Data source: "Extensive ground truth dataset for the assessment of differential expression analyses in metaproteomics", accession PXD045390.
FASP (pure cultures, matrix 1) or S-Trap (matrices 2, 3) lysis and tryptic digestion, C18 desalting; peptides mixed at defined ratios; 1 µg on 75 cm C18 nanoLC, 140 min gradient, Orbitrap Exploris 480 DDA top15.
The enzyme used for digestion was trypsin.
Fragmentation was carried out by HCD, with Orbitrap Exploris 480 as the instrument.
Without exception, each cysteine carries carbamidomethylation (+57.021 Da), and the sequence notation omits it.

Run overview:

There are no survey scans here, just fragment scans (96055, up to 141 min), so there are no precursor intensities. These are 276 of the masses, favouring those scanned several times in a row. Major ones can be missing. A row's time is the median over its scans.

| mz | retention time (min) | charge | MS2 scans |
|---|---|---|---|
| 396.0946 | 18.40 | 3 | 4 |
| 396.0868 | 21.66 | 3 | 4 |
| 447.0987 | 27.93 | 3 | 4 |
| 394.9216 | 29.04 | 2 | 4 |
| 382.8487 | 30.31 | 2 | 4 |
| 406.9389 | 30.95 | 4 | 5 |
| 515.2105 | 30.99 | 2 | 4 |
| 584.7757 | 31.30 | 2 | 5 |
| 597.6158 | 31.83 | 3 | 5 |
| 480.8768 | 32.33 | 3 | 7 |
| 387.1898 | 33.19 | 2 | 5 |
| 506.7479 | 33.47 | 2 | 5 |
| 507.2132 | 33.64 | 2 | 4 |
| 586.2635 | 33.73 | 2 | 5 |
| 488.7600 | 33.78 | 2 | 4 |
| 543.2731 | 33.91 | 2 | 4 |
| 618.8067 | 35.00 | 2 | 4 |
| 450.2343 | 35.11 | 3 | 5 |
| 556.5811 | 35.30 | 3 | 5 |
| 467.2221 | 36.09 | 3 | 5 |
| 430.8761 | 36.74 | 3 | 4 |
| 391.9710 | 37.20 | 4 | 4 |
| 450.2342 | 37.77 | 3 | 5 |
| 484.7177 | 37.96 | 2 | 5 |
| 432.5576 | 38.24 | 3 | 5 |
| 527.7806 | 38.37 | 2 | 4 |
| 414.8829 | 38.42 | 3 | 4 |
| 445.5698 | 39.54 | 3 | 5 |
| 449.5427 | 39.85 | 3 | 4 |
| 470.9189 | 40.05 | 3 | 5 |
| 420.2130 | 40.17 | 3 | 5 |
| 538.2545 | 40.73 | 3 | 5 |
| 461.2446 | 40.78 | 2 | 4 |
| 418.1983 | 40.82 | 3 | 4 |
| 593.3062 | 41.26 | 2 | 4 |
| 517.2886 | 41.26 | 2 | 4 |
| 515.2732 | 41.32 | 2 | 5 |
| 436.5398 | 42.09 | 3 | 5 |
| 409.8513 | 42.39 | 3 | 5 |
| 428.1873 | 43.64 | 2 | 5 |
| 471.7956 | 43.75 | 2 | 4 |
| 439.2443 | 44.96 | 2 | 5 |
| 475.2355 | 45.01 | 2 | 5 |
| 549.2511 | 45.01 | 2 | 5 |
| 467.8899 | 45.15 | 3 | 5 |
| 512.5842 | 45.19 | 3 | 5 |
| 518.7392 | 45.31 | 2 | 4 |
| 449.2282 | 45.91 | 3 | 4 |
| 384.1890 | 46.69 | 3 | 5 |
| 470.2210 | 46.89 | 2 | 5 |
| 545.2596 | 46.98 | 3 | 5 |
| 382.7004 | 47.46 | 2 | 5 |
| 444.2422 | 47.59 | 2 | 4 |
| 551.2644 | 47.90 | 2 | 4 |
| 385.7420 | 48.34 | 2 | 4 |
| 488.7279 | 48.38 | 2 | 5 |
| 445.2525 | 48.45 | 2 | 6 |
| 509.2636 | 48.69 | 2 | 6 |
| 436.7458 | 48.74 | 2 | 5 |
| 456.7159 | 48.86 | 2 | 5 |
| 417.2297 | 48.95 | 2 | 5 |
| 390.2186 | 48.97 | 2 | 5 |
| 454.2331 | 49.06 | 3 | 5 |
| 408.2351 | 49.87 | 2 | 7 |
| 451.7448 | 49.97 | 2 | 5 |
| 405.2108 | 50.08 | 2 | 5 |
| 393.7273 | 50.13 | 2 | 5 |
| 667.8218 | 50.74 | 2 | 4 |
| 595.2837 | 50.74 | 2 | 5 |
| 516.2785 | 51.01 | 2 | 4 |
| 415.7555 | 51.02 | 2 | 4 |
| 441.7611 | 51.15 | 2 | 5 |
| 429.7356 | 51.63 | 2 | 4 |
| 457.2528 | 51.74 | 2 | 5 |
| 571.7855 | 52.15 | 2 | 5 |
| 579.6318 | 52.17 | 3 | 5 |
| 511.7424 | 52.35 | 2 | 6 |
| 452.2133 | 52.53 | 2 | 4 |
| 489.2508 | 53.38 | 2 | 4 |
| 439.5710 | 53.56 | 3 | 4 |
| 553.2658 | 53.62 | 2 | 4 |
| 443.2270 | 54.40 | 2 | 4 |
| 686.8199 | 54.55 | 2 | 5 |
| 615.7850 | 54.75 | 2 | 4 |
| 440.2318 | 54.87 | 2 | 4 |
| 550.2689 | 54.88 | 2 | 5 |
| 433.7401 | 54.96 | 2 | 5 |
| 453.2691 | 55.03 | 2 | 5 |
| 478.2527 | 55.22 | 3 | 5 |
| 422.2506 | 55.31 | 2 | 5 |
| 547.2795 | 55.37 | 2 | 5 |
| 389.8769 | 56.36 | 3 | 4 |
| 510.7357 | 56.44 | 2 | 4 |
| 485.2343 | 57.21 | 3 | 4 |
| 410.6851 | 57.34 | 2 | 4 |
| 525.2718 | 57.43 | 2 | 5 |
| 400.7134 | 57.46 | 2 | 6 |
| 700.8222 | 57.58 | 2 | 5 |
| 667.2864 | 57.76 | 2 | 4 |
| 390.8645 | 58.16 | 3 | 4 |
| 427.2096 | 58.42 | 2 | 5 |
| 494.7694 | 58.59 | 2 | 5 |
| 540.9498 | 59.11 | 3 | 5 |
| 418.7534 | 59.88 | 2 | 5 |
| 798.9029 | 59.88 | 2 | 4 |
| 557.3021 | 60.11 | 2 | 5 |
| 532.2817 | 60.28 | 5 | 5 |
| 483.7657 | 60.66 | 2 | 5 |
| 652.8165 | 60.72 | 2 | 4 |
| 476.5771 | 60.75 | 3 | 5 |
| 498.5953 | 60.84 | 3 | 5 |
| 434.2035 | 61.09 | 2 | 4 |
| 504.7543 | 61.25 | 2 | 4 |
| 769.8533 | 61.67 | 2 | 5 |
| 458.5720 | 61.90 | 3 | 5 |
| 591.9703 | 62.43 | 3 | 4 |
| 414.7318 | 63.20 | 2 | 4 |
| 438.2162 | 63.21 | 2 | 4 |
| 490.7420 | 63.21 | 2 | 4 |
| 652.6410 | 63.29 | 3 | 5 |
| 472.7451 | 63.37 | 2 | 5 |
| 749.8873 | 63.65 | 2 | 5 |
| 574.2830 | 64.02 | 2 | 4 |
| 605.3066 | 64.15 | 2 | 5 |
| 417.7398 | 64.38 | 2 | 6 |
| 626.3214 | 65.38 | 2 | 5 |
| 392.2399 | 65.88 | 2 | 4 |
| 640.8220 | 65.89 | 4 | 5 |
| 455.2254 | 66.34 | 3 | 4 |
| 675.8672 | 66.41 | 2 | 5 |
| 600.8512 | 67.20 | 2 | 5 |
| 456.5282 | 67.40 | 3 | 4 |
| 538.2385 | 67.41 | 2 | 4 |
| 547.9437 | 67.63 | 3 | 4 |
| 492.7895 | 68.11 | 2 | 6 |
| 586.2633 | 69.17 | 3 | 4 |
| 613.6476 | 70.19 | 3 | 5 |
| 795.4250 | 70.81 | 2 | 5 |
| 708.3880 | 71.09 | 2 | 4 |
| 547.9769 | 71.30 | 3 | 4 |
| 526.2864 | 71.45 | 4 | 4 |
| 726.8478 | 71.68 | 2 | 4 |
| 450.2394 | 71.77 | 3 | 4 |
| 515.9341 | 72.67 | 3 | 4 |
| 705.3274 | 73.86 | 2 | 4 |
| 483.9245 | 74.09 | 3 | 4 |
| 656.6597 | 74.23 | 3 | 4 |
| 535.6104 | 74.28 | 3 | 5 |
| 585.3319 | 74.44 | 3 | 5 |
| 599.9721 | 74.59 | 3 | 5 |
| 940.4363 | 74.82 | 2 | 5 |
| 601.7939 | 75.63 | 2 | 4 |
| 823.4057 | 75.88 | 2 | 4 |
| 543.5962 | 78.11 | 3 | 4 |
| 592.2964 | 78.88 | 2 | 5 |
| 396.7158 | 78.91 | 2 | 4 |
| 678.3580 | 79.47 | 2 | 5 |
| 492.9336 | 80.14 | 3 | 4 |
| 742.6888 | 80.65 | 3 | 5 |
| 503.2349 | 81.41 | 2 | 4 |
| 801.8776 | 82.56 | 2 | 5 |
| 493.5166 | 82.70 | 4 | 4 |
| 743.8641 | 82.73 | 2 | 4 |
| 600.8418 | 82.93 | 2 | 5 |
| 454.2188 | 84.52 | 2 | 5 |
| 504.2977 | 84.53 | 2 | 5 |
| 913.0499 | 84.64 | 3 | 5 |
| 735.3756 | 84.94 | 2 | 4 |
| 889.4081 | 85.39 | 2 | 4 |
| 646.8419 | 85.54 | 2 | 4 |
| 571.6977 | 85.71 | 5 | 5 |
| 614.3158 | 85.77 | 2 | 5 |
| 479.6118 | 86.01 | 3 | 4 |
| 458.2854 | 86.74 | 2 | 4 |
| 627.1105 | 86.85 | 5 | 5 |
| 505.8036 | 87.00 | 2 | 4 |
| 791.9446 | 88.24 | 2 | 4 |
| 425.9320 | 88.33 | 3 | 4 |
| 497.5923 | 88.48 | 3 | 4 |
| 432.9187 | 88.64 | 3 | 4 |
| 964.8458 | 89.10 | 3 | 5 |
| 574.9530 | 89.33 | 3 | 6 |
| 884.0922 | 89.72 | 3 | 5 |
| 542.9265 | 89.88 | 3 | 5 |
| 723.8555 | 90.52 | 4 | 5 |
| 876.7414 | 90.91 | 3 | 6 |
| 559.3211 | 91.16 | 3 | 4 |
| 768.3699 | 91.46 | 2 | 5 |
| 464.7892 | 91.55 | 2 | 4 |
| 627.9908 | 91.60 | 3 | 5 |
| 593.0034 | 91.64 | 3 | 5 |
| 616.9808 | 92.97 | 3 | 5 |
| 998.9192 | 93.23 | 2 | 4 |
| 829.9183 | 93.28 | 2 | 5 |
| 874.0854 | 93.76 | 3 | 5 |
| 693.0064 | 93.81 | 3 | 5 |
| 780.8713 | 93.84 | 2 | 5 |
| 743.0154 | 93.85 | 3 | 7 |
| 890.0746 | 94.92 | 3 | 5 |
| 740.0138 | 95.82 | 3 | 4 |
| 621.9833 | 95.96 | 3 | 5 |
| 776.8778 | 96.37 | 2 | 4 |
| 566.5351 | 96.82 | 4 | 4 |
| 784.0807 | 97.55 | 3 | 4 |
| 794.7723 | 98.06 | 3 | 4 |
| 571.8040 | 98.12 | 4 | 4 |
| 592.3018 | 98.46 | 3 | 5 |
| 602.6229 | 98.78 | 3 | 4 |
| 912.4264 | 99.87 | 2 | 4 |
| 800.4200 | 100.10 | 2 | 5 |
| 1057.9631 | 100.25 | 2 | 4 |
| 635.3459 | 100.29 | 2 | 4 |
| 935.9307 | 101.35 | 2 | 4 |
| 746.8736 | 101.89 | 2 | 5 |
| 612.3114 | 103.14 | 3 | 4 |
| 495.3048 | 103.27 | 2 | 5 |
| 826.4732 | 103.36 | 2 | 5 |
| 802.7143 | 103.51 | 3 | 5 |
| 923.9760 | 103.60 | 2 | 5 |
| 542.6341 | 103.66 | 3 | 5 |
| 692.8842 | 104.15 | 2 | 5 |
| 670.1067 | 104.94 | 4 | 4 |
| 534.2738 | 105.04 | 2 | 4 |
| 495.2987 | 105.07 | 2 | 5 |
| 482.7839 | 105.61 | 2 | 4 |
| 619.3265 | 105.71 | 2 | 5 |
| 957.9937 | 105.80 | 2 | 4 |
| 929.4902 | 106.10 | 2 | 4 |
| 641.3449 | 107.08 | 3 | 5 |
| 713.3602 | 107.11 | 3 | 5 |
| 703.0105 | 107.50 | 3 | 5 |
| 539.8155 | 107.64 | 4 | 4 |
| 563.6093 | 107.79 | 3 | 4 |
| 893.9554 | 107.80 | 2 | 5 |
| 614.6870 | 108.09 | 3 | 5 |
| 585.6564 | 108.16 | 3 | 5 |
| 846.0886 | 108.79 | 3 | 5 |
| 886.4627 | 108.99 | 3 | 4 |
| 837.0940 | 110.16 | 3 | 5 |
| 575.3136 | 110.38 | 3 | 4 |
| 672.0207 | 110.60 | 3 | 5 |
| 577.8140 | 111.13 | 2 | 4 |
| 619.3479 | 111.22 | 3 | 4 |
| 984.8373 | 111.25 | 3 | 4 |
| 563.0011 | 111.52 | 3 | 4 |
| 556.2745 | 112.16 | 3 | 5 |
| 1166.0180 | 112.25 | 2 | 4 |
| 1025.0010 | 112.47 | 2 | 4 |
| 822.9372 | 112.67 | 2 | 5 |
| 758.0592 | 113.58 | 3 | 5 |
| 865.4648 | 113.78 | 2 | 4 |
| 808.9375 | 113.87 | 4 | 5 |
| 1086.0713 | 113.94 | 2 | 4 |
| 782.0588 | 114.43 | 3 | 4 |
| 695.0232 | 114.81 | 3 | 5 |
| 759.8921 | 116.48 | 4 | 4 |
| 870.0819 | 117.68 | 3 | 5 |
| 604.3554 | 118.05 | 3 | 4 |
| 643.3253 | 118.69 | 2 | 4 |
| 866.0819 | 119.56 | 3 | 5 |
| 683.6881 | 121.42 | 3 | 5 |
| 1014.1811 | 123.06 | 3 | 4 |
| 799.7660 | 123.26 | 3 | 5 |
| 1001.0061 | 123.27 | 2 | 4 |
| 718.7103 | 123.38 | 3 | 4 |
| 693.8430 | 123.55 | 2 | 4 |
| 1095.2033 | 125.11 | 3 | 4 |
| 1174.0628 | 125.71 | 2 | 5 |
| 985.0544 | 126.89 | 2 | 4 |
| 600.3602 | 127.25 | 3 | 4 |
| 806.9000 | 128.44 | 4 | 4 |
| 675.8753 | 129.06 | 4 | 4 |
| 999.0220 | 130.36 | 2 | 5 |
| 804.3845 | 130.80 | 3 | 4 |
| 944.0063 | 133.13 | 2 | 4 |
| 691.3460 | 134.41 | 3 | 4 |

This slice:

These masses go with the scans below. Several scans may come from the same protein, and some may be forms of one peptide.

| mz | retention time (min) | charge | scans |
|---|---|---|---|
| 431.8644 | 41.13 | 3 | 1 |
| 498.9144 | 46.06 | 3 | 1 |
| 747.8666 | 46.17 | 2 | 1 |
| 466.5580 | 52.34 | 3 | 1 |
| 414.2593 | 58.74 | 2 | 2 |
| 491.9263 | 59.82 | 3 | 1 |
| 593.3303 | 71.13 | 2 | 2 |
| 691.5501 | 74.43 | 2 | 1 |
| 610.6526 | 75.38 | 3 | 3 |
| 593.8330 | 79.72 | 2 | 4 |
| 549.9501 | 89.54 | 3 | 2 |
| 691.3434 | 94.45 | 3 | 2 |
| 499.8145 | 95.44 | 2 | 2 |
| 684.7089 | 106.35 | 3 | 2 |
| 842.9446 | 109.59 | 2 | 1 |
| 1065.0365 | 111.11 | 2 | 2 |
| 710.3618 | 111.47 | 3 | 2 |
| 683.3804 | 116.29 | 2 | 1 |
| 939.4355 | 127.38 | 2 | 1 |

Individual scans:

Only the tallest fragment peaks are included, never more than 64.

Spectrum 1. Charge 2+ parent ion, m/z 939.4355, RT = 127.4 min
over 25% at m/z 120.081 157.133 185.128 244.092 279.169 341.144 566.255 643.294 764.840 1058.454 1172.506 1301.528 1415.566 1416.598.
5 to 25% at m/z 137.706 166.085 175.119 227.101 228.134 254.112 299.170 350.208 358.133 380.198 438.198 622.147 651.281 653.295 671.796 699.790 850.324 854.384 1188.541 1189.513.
Top candidate: no peptide assigned

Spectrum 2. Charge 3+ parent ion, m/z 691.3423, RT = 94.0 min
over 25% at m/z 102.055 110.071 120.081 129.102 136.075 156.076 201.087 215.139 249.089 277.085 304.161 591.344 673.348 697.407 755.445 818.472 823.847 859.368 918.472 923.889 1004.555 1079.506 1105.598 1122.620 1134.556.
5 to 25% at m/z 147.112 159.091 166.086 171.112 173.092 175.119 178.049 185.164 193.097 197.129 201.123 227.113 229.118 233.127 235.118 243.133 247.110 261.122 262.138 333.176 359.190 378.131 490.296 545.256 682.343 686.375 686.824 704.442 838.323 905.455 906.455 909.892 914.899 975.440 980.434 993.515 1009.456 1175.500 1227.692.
Top candidate: no reliable match

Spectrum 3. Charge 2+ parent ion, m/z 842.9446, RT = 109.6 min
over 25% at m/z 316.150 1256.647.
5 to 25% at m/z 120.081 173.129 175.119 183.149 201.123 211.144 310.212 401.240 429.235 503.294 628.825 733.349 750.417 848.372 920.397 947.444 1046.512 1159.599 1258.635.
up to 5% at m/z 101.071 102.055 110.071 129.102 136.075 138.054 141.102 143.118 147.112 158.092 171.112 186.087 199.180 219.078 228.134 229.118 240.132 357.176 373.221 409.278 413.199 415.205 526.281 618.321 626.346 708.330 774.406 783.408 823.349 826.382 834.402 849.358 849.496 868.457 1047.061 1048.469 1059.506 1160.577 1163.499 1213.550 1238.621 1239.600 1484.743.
Top candidate: SIDIPIVVDDDGTAVR 0.99
Labelled peaks: AV-CO internal 143.118; y1-NH3 158.092; AV internal 171.112; a2 173.129; y1 175.119; IP-CO internal 183.149; b2 201.123; IP internal 211.144; ID internal 229.118; PIV internal 310.212; b3 316.150; a4 401.240; PIVV internal 409.278; b4 429.235; y5 503.294; b5 526.281; y6 618.321; y12++ 628.825; y7 733.349; y8 848.372; y9 947.444; y10 1046.512; y11 1159.599; y12-H2O 1238.621; b12 1239.600; y12 1256.647; y14 1484.743

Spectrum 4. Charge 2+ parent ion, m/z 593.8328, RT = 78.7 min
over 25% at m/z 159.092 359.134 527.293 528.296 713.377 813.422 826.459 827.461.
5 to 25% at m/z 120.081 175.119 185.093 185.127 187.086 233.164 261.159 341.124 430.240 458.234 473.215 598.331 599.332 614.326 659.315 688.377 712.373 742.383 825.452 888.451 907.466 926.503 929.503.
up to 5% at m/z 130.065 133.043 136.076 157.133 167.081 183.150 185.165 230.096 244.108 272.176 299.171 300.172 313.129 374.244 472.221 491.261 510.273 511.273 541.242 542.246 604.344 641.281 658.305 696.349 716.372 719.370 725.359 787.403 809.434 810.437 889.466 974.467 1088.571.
Top candidate: FLIAQGVPADR 0.99
Labelled peaks: imm F 120.081; y1 175.119; a2 233.164; b2 261.159; b3 374.244; y4 458.234; y6 614.326; y7-NH3 725.359; y7 742.383; y8 813.422; y9 926.503
Apparently also in the isolation window: DGWLNAPPGTR/2 at m/z 592.30, with b3 359.134; y4 430.240; b4 472.221; y5 527.293; y6 598.331; y7 712.373; y8 825.452

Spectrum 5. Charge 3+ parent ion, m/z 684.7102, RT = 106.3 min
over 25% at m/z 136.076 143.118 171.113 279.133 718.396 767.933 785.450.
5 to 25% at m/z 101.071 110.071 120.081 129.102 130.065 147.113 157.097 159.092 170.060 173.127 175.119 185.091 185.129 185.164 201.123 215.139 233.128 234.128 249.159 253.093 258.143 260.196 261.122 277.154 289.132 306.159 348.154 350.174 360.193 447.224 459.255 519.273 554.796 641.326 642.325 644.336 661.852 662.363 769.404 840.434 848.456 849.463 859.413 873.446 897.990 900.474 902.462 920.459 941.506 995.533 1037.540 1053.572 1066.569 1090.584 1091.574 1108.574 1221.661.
Top candidate: GISPYVLTLAHDPETLAVR 0.99
Labelled peaks: imm H 110.071; imm Y 136.076; a2 143.118; SP-CO internal 157.097; b2 171.113; IS-CO internal 173.127; y1 175.119; SP internal 185.091; LA internal 185.129; IS internal 201.123; LT internal 215.139; PY-CO internal 233.128; HD internal 253.093; b3 258.143; PY internal 261.122; SPY internal 348.154; PYV internal 360.193; SPYV internal 447.224; y9++ 519.273; y10++ 554.796; y12++ 661.852; y13++ 718.396; y14++ 767.933; y7 785.450; y15++ 849.463; y16++ 897.990; y8 900.474; y17++ 941.506; y9 1037.540; y10 1108.574; y11 1221.661

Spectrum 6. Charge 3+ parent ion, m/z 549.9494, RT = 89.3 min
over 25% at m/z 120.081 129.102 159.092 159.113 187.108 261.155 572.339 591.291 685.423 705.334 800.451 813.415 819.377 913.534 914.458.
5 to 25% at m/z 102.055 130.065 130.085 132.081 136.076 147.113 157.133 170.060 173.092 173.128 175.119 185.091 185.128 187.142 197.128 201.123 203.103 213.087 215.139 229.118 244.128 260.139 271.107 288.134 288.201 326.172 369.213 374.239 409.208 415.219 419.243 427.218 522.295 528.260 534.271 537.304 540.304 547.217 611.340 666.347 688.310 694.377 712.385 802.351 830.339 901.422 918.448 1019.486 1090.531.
Top candidate: no reliable match
Part of the spectrum fits: SVLDLPSGALK/2 at m/z 550.32, with y1 147.113; b2 187.108; b4 415.219; y6 572.339; y7 685.423; b7 712.385; y8 800.451; y9 913.534

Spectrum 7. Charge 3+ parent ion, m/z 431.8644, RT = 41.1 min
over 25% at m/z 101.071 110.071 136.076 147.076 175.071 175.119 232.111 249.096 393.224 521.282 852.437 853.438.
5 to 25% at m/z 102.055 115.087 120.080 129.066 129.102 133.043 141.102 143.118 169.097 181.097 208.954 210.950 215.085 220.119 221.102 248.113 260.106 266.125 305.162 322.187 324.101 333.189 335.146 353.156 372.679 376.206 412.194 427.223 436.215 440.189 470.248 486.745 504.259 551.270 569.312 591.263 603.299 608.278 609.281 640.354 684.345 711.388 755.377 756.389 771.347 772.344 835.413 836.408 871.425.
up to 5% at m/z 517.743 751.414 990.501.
Top candidate: CVYCAAVHASR 0.99
Labelled peaks: imm H 110.071; a1 133.043; imm Y 136.076; y1 175.119; a2 232.111; b2 260.106; y3 333.189; y8++ 436.215; y4 470.248; y9++ 517.743; y5 569.312; y6 640.354; y7 711.388; y8 871.425

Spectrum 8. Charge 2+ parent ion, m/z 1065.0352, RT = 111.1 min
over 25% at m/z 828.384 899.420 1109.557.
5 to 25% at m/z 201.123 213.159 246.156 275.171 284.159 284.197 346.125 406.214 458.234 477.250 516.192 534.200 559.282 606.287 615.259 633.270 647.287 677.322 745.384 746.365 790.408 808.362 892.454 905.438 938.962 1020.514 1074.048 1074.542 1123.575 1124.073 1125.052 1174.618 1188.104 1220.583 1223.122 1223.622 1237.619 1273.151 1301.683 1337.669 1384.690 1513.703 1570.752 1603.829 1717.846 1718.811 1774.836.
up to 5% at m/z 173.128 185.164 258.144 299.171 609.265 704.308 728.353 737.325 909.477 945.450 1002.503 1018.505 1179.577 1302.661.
Top candidate: LVAAGFGEFQPIAPGDTPDAR 0.99
Labelled peaks: a2 185.164; b2 213.159; y2 246.156; b3 284.197; VAAG internal 299.171; y4 458.234; y5 559.282; b8 745.384; y8 828.384; b9 892.454; y9 899.420; b10-H2O 1002.503; b10 1020.514; y11 1109.557; y12-NH3 1220.583; y12 1237.619; b13 1301.683; y13 1384.690; y15 1570.752; y17 1774.836

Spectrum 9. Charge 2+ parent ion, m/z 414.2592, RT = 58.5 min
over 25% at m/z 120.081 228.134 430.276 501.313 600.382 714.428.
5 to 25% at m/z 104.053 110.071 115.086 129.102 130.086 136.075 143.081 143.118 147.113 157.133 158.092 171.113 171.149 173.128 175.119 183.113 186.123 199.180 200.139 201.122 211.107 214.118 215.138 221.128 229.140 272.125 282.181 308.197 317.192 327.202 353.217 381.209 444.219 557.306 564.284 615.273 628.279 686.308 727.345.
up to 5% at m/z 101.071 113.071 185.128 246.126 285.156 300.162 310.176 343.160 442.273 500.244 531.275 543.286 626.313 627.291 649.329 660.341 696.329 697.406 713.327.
Top candidate: LNVALAAR 0.99
Labelled peaks: AA-CO internal 115.086; AA internal 143.081; VA-CO internal 143.118; AL-CO internal 157.133; y1-NH3 158.092; VA internal 171.113; y1 175.119; AL internal 185.128; NV-CO internal 186.123; a2 200.139; b2-NH3 211.107; NV internal 214.118; b2 228.134; NVA internal 285.156; b3-NH3 310.176; y3 317.192; b3 327.202; b4-NH3 381.209; y4 430.276; y5 501.313; y6 600.382; y7 714.428

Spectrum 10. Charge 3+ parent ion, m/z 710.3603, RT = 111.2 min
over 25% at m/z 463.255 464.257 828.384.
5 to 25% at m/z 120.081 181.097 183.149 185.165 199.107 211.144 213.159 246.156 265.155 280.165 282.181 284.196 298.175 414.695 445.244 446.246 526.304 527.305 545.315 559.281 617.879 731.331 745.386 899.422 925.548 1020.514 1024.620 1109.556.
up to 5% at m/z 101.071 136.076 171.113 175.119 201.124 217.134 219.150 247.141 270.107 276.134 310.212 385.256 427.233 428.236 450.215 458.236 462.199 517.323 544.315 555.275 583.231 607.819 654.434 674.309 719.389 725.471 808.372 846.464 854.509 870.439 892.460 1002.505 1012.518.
The same neutral mass as scan 8, at another charge and at about the same time. Shared peaks include scan 8's b9, b10, y2, y4, y5, y8, y9 and y11.
Top candidate: LVAAGFGEFQPIAPGDTPDAR 0.99
Labelled peaks: imm Q 101.071; imm F 120.081; y1 175.119; y3++ 181.097; a2 185.165; b2 213.159; y2 246.156; PGD internal 270.107; AGF internal 276.134; b3 284.196; y8++ 414.695; y9++ 450.215; y4 458.236; GEFQ internal 462.199; y5 559.281; PGDTPD internal 583.231; y6 674.309; y7 731.331; b8 745.386; y8 828.384; b9 892.460; y9 899.422; b10-H2O 1002.505; b10 1020.514; y11 1109.556
Apparently also in the isolation window: LAPIVAEAGVIPLR/2 at m/z 709.94, with b3 282.181; y3 385.256; y6 654.434; y7 725.471; y8 854.509; y9 925.548; y10 1024.620

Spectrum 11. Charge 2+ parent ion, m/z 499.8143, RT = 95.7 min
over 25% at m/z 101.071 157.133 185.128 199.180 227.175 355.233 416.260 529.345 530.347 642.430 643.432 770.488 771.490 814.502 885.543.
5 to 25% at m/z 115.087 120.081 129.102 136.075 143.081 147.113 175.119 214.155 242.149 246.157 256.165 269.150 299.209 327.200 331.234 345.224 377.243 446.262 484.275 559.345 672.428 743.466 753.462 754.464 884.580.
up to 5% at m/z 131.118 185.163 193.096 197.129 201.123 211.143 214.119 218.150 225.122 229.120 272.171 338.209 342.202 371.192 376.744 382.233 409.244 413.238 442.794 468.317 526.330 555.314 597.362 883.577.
Top candidate: LAAALLDLAK 0.99
Labelled peaks: y1-H2O 129.102; y1 147.113; a2 157.133; b2 185.128; y2-NH3 201.123; AAA internal 214.119; y2 218.150; b3 256.165; a4 299.209; b4 327.200; y3 331.234; LLD internal 342.202; ALLD internal 413.238; y4 446.262; y5 559.345; y6 672.428; y7 743.466; y8 814.502; y9 885.543
Apparently also in the isolation window: ILQLLAVAR/2 at m/z 498.83, with y1 175.119; b2 227.175; y2 246.157; y3 345.224; b3 355.233; y4 416.260; b4 468.317; y5 529.345; y6 642.430; y7 770.488; y8 883.577

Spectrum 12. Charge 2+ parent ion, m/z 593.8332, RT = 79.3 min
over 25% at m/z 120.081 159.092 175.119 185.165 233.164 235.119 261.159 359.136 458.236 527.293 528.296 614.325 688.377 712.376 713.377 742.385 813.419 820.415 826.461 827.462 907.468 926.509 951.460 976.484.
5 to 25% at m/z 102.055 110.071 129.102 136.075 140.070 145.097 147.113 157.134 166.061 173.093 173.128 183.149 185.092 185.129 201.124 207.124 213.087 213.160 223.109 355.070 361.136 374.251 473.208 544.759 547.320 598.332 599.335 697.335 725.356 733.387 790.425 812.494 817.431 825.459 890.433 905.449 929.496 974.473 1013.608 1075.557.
Same precursor as scan 4. Recurring here: that scan's b2, y1, y4, y6, y7, y8 and y9.
Top candidate: FLIAQGVPADR 0.99
Labelled peaks: imm F 120.081; y1 175.119; a2 233.164; b2 261.159; y4 458.236; y6 614.325; y7-NH3 725.356; y7 742.385; y8 813.419; y9 926.509
Apparently also in the isolation window: DGWLNAPPGTR/2 at m/z 592.30, with b3 359.136; y5 527.293; y6 598.332; y7 712.376; y8 825.459

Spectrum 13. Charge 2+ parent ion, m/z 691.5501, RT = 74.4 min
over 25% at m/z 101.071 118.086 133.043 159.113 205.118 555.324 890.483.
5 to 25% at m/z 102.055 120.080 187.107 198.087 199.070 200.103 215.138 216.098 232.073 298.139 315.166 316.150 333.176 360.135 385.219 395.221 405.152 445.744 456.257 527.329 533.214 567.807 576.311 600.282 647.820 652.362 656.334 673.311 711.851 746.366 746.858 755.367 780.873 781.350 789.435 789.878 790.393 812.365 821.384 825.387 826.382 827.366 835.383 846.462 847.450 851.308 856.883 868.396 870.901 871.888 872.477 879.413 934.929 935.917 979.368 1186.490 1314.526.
Top candidate: no reliable match
Part of the spectrum fits: RLDAVPHTPFCQSCAQSV/3 at m/z 691.66, with y1 118.086; y2 205.118; y3 333.176; b3 385.219; b4 456.257; b5 555.324; b7 789.435; b8 890.483

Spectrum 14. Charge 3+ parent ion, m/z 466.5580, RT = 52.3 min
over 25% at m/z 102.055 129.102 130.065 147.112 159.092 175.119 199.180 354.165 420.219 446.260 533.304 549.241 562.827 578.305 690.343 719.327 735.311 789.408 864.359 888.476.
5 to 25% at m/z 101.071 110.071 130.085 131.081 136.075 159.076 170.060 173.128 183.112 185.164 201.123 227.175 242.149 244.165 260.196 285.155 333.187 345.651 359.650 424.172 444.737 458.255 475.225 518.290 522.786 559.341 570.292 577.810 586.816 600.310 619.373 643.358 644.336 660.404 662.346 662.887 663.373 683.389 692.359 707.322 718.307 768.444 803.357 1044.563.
Top candidate: YRDNWELSSAR as its M+1 isotope 0.99
Labelled peaks: imm E 102.055; imm Y 136.075; imm W 159.092; y1 175.119; y3 333.187; b5-NH3++ 359.650; y4 420.219; b6-NH3++ 424.172; y5 533.304; b4 549.241; y6-H2O 644.336; y6 662.346; b6 864.359

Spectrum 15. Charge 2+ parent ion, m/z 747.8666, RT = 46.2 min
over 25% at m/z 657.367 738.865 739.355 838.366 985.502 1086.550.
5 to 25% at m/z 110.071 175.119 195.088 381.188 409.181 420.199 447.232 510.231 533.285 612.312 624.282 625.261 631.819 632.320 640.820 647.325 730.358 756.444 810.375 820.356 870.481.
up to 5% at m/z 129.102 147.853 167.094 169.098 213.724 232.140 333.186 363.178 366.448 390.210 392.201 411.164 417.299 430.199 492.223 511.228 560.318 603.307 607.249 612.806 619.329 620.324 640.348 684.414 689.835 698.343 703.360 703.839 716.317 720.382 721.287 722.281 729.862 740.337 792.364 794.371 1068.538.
Top candidate: VDGHTDNVPLGGTGR 0.99
Labelled peaks: imm H 110.071; GH-CO internal 167.094; y1 175.119; GH internal 195.088; y2 232.140; y3 333.186; a4 381.188; y4 390.210; b4 409.181; DGHT internal 411.164; y5-NH3 430.199; y5 447.232; b5-H2O 492.223; b5 510.231; y6 560.318; y12-H2O++ 603.307; b6-H2O 607.249; y12++ 612.312; b6 625.261; y13-H2O++ 631.819; y13-H2O++ 13C 632.320; y7-NH3 640.348; y13++ 640.820; y7 657.367; y14++ 698.343; b7-H2O 721.287; b7-NH3 722.281; parent-H2O++ 738.865; parent-NH3++ 739.355; y8 756.444; a8 810.375; b8-H2O 820.356; b8 838.366; y9 870.481; y10 985.502; y11-H2O 1068.538; y11 1086.550

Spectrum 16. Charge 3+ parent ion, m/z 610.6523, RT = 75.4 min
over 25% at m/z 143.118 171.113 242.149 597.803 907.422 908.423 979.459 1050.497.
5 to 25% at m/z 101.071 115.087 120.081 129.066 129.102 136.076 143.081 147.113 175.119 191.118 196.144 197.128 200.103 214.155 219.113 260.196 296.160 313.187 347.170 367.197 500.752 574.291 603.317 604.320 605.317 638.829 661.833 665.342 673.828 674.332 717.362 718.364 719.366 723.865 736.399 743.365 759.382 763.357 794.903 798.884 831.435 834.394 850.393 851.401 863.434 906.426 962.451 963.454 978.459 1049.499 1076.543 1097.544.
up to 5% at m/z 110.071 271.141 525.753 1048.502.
Top candidate: QIAAVEAALQASEEKDR as its M+1 isotope 0.85
Labelled peaks: a1 101.071; y1 175.119; a2 214.155; b2 242.149; b3-NH3 296.160; b3 313.187; b4-NH3 367.197; parent-H2O+++ 604.320; y12++ 673.828; y12++ 13C 674.332; b8-H2O 736.399; y6 763.357; y7 834.394; y8 962.451; y8 13C 963.454

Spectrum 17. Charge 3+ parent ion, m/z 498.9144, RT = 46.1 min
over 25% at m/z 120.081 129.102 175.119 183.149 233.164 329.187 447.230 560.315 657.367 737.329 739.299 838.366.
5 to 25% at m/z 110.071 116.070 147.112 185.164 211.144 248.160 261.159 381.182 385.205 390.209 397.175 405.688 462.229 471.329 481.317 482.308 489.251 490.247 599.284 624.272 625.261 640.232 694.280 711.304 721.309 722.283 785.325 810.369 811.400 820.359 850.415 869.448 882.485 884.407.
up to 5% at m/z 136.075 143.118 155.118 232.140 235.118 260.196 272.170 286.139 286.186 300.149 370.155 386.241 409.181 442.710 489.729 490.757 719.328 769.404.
The same neutral mass as scan 15, at another charge and at about the same time. The peaks in common include scan 15's b6, b8, y1, y2, y4, y5, y6 and y7.
Top candidate: VDGHTDNVPLGGTGR 0.99
Labelled peaks: imm H 110.071; y1 175.119; PL-CO internal 183.149; PL internal 211.144; y2 232.140; y7++ 329.187; b7++ 370.155; y4 390.209; b4 409.181; y5 447.230; y6 560.315; b6 625.261; y7 657.367; a7 711.304; b7 739.299; a8 810.369; b8-H2O 820.359; b8 838.366

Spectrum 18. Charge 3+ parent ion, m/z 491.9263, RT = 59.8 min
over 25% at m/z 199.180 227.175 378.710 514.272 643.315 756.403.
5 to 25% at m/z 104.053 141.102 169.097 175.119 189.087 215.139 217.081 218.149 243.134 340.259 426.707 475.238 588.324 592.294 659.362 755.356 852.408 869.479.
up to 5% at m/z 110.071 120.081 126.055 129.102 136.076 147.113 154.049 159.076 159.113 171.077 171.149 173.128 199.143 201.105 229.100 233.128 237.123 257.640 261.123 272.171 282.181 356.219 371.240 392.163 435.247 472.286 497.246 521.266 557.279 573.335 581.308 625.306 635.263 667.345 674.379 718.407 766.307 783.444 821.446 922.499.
Top candidate: SEVVHTFTTTVPR 0.90
Labelled peaks: imm H 110.071; imm F 120.081; y1 175.119; a2 189.087; b2 217.081; y2 272.171; y3 371.240; y4 472.286; y5 573.335; y6 674.379; y7 821.446; y8 922.499
Apparently also in the isolation window: LLLEPNQR/2 at m/z 491.79, with b2 227.175; b3 340.259; y4 514.272; y5 643.315; y6 756.403; y7 869.479

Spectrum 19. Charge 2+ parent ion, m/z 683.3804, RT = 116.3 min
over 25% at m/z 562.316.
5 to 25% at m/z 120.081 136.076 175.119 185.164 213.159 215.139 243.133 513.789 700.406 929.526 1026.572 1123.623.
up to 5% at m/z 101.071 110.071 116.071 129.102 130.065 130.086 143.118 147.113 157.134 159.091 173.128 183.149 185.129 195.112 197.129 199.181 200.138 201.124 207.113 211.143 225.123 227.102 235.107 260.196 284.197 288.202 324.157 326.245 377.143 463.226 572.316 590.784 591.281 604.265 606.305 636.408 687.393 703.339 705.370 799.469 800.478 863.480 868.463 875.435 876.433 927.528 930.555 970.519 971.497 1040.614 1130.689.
Top candidate: EIPPEINWVLR 0.99
Labelled peaks: imm W 159.091; y1 175.119; IP-CO internal 183.149; VL-CO internal 185.164; PP internal 195.112; IP internal 211.143; VL internal 213.159; a2 215.139; b2-H2O 225.123; PE internal 227.102; b2 243.133; y2 288.202; PPE internal 324.157; y8++ 513.789; y9++ 562.316; y5 687.393; y6 800.478; y7 929.526; y8 1026.572; y9 1123.623

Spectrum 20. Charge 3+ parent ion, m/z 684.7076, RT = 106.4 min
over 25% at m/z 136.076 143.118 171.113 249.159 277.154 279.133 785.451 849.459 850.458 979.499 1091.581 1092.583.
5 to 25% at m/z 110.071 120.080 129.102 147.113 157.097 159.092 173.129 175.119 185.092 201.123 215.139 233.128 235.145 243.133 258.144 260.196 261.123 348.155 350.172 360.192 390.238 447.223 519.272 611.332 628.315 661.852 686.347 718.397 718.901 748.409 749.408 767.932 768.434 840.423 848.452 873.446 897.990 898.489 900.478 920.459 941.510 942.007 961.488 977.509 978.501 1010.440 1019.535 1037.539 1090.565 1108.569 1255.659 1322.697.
The same precursor as scan 5 and at about the same time. The peaks in common include that scan's y9++, y10, y12++, y13++, y14++, y15++, y16++ and y17++.
Top candidate: GISPYVLTLAHDPETLAVR 0.99
Labelled peaks: imm H 110.071; imm Y 136.076; a2 143.118; b2 171.113; y1 175.119; b3 258.144; SPY internal 348.155; PYV internal 360.192; SPYV internal 447.223; y9++ 519.272; y11++ 611.332; y12++ 661.852; y13++ 718.397; y13++ 13C 718.901; y14++ 767.932; y14++ 13C 768.434; y7 785.451; y15++ 849.459; y16++ 897.990; y16++ 13C 898.489; y8 900.478; y17++ 941.510; y17++ 13C 942.007; y9-H2O 1019.535; y9 1037.539; y10-H2O 1090.565; y10 1108.569; y12 1322.697

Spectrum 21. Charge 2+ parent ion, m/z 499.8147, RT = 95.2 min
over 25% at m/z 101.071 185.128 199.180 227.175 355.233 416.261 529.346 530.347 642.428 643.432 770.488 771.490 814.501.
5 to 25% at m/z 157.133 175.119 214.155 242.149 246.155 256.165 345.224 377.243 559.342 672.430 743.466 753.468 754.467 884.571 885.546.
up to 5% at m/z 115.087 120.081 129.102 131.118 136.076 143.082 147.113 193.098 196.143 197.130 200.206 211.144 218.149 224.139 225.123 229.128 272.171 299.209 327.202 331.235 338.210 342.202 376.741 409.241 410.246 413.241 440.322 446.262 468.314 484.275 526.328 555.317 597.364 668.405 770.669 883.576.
Same precursor as scan 11 and at about the same time. The peaks in common include scan 11's y2, y3, y4, y5, y6, y7, y8 and y9.
Top candidate: LAAALLDLAK 0.99
Labelled peaks: y1-H2O 129.102; y1 147.113; a2 157.133; b2 185.128; y2 218.149; b3 256.165; a4 299.209; b4 327.202; y3 331.235; y4 446.262; y5 559.342; b7 668.405; y6 672.430; y7 743.466; y8 814.501; y9 885.546
Apparently also in the isolation window: ILQLLAVAR/2 at m/z 498.83, with y1 175.119; b2 227.175; y2 246.155; y3 345.224; b3 355.233; y4 416.261; y5 529.346; y6 642.428; y7 770.488; y8 883.576

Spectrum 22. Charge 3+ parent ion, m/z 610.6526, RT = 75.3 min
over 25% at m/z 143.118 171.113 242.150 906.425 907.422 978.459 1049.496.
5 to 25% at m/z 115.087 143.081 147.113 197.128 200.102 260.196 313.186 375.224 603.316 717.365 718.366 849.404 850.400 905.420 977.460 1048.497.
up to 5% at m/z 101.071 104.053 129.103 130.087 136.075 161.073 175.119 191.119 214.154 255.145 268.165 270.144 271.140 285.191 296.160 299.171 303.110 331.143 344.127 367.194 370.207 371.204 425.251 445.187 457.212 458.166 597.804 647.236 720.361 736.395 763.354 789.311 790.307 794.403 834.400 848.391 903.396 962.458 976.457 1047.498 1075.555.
Top candidate: QIAAVEAALQASEEKDR as its M+1 isotope 0.80
Labelled peaks: a1 101.071; y1 175.119; a2 214.154; b2 242.150; a3 285.191; b3-NH3 296.160; b3 313.186; b4-NH3 367.194; b8-H2O 736.395; y6 763.354; y15++ 794.403; y7 834.400; y8 962.458; y9 1075.555

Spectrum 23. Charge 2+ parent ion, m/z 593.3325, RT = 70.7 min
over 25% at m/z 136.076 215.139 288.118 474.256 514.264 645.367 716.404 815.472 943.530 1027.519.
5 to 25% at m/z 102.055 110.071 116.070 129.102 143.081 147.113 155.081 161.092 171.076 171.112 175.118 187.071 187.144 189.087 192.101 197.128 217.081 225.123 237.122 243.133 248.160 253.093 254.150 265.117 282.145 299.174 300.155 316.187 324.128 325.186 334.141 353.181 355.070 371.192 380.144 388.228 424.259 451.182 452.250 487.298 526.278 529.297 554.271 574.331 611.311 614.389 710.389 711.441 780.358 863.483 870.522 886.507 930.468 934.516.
Top candidate: ELGAVAASVVNR 0.99
Labelled peaks: a1 102.055; y1 175.118; a2 215.139; b2-H2O 225.123; b2 243.133; b3-H2O 282.145; GAVA internal 299.174; b3 300.155; b4-H2O 353.181; b4 371.192; y3 388.228; b5-H2O 452.250; y4 487.298; y5 574.331; y6 645.367; y7 716.404; y8 815.472; y9 886.507; y10 943.530
Apparently also in the isolation window: STYTDALPGYVHPETK/3 at m/z 593.62, with y1 147.113; b2 189.087; y2 248.160; y4 474.256; y5 611.311; y8 930.468; y9 1027.519

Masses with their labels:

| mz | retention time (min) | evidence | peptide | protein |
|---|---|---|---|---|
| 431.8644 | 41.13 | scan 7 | CVYCAAVHASR | Carboxymuconolactone decarboxylase-like domain-containing protein (Q1MKH0) |
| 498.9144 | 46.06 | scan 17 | VDGHTDNVPLGGTGR | Chemotaxis protein (Q1MC19) |
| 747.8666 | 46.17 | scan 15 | VDGHTDNVPLGGTGR | Chemotaxis protein (Q1MC19) |
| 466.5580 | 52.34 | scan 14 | YRDNWELSSAR as its M+1 isotope | Chemotaxis protein (Q1MC19) |
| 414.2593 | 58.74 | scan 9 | LNVALAAR | Chemotaxis protein (Q1MC19) |
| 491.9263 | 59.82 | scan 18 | SEVVHTFTTTVPR | Carboxymuconolactone decarboxylase-like domain-containing protein (Q1MKH0) |
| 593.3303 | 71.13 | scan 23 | ELGAVAASVVNR | Carboxymuconolactone decarboxylase-like domain-containing protein (Q1MKH0) |
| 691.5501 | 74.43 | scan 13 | unknown | - |
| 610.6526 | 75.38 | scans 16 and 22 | QIAAVEAALQASEEKDR as its M+1 isotope | Chemotaxis protein (Q1MC19) |
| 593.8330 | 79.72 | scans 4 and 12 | FLIAQGVPADR | Chemotaxis protein (Q1MC19) |
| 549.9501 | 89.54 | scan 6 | unknown | - |
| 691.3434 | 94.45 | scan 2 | unknown | - |
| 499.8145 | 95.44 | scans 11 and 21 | LAAALLDLAK | Chemotaxis protein (Q1MC19) |
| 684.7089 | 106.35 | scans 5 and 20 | GISPYVLTLAHDPETLAVR | Carboxymuconolactone decarboxylase-like domain-containing protein (Q1MKH0) |
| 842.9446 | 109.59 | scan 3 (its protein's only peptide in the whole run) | SIDIPIVVDDDGTAVR | Pirin-like protein (Q1MMF6) (rests on one peptide) |
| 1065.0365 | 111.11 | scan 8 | LVAAGFGEFQPIAPGDTPDAR | Chemotaxis protein (Q1MC19) |
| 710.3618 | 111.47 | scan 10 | LVAAGFGEFQPIAPGDTPDAR | Chemotaxis protein (Q1MC19) |
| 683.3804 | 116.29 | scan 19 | EIPPEINWVLR | Chemotaxis protein (Q1MC19) |
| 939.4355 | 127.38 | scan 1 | unknown | - |

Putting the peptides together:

- Scans 4, 8, 9, 10, 11, 12, 14, 15, 16, 17, 19 and 21: 8 peptides of Chemotaxis protein (RL4023, Q1MC19, Rhizobium johnstonii). These scans cover residues 152-168, 181-188, 246-292 and 299-330 of its 343 residues. Scan 22 may belong here too.
- Scans 5, 7, 18, 20 and 23: 4 peptides of Carboxymuconolactone decarboxylase-like domain-containing protein (RL1038, Q1MKH0, Rhizobium johnstonii). These scans cover residues 2-14, 43-61 and 81-103 of its 191 residues.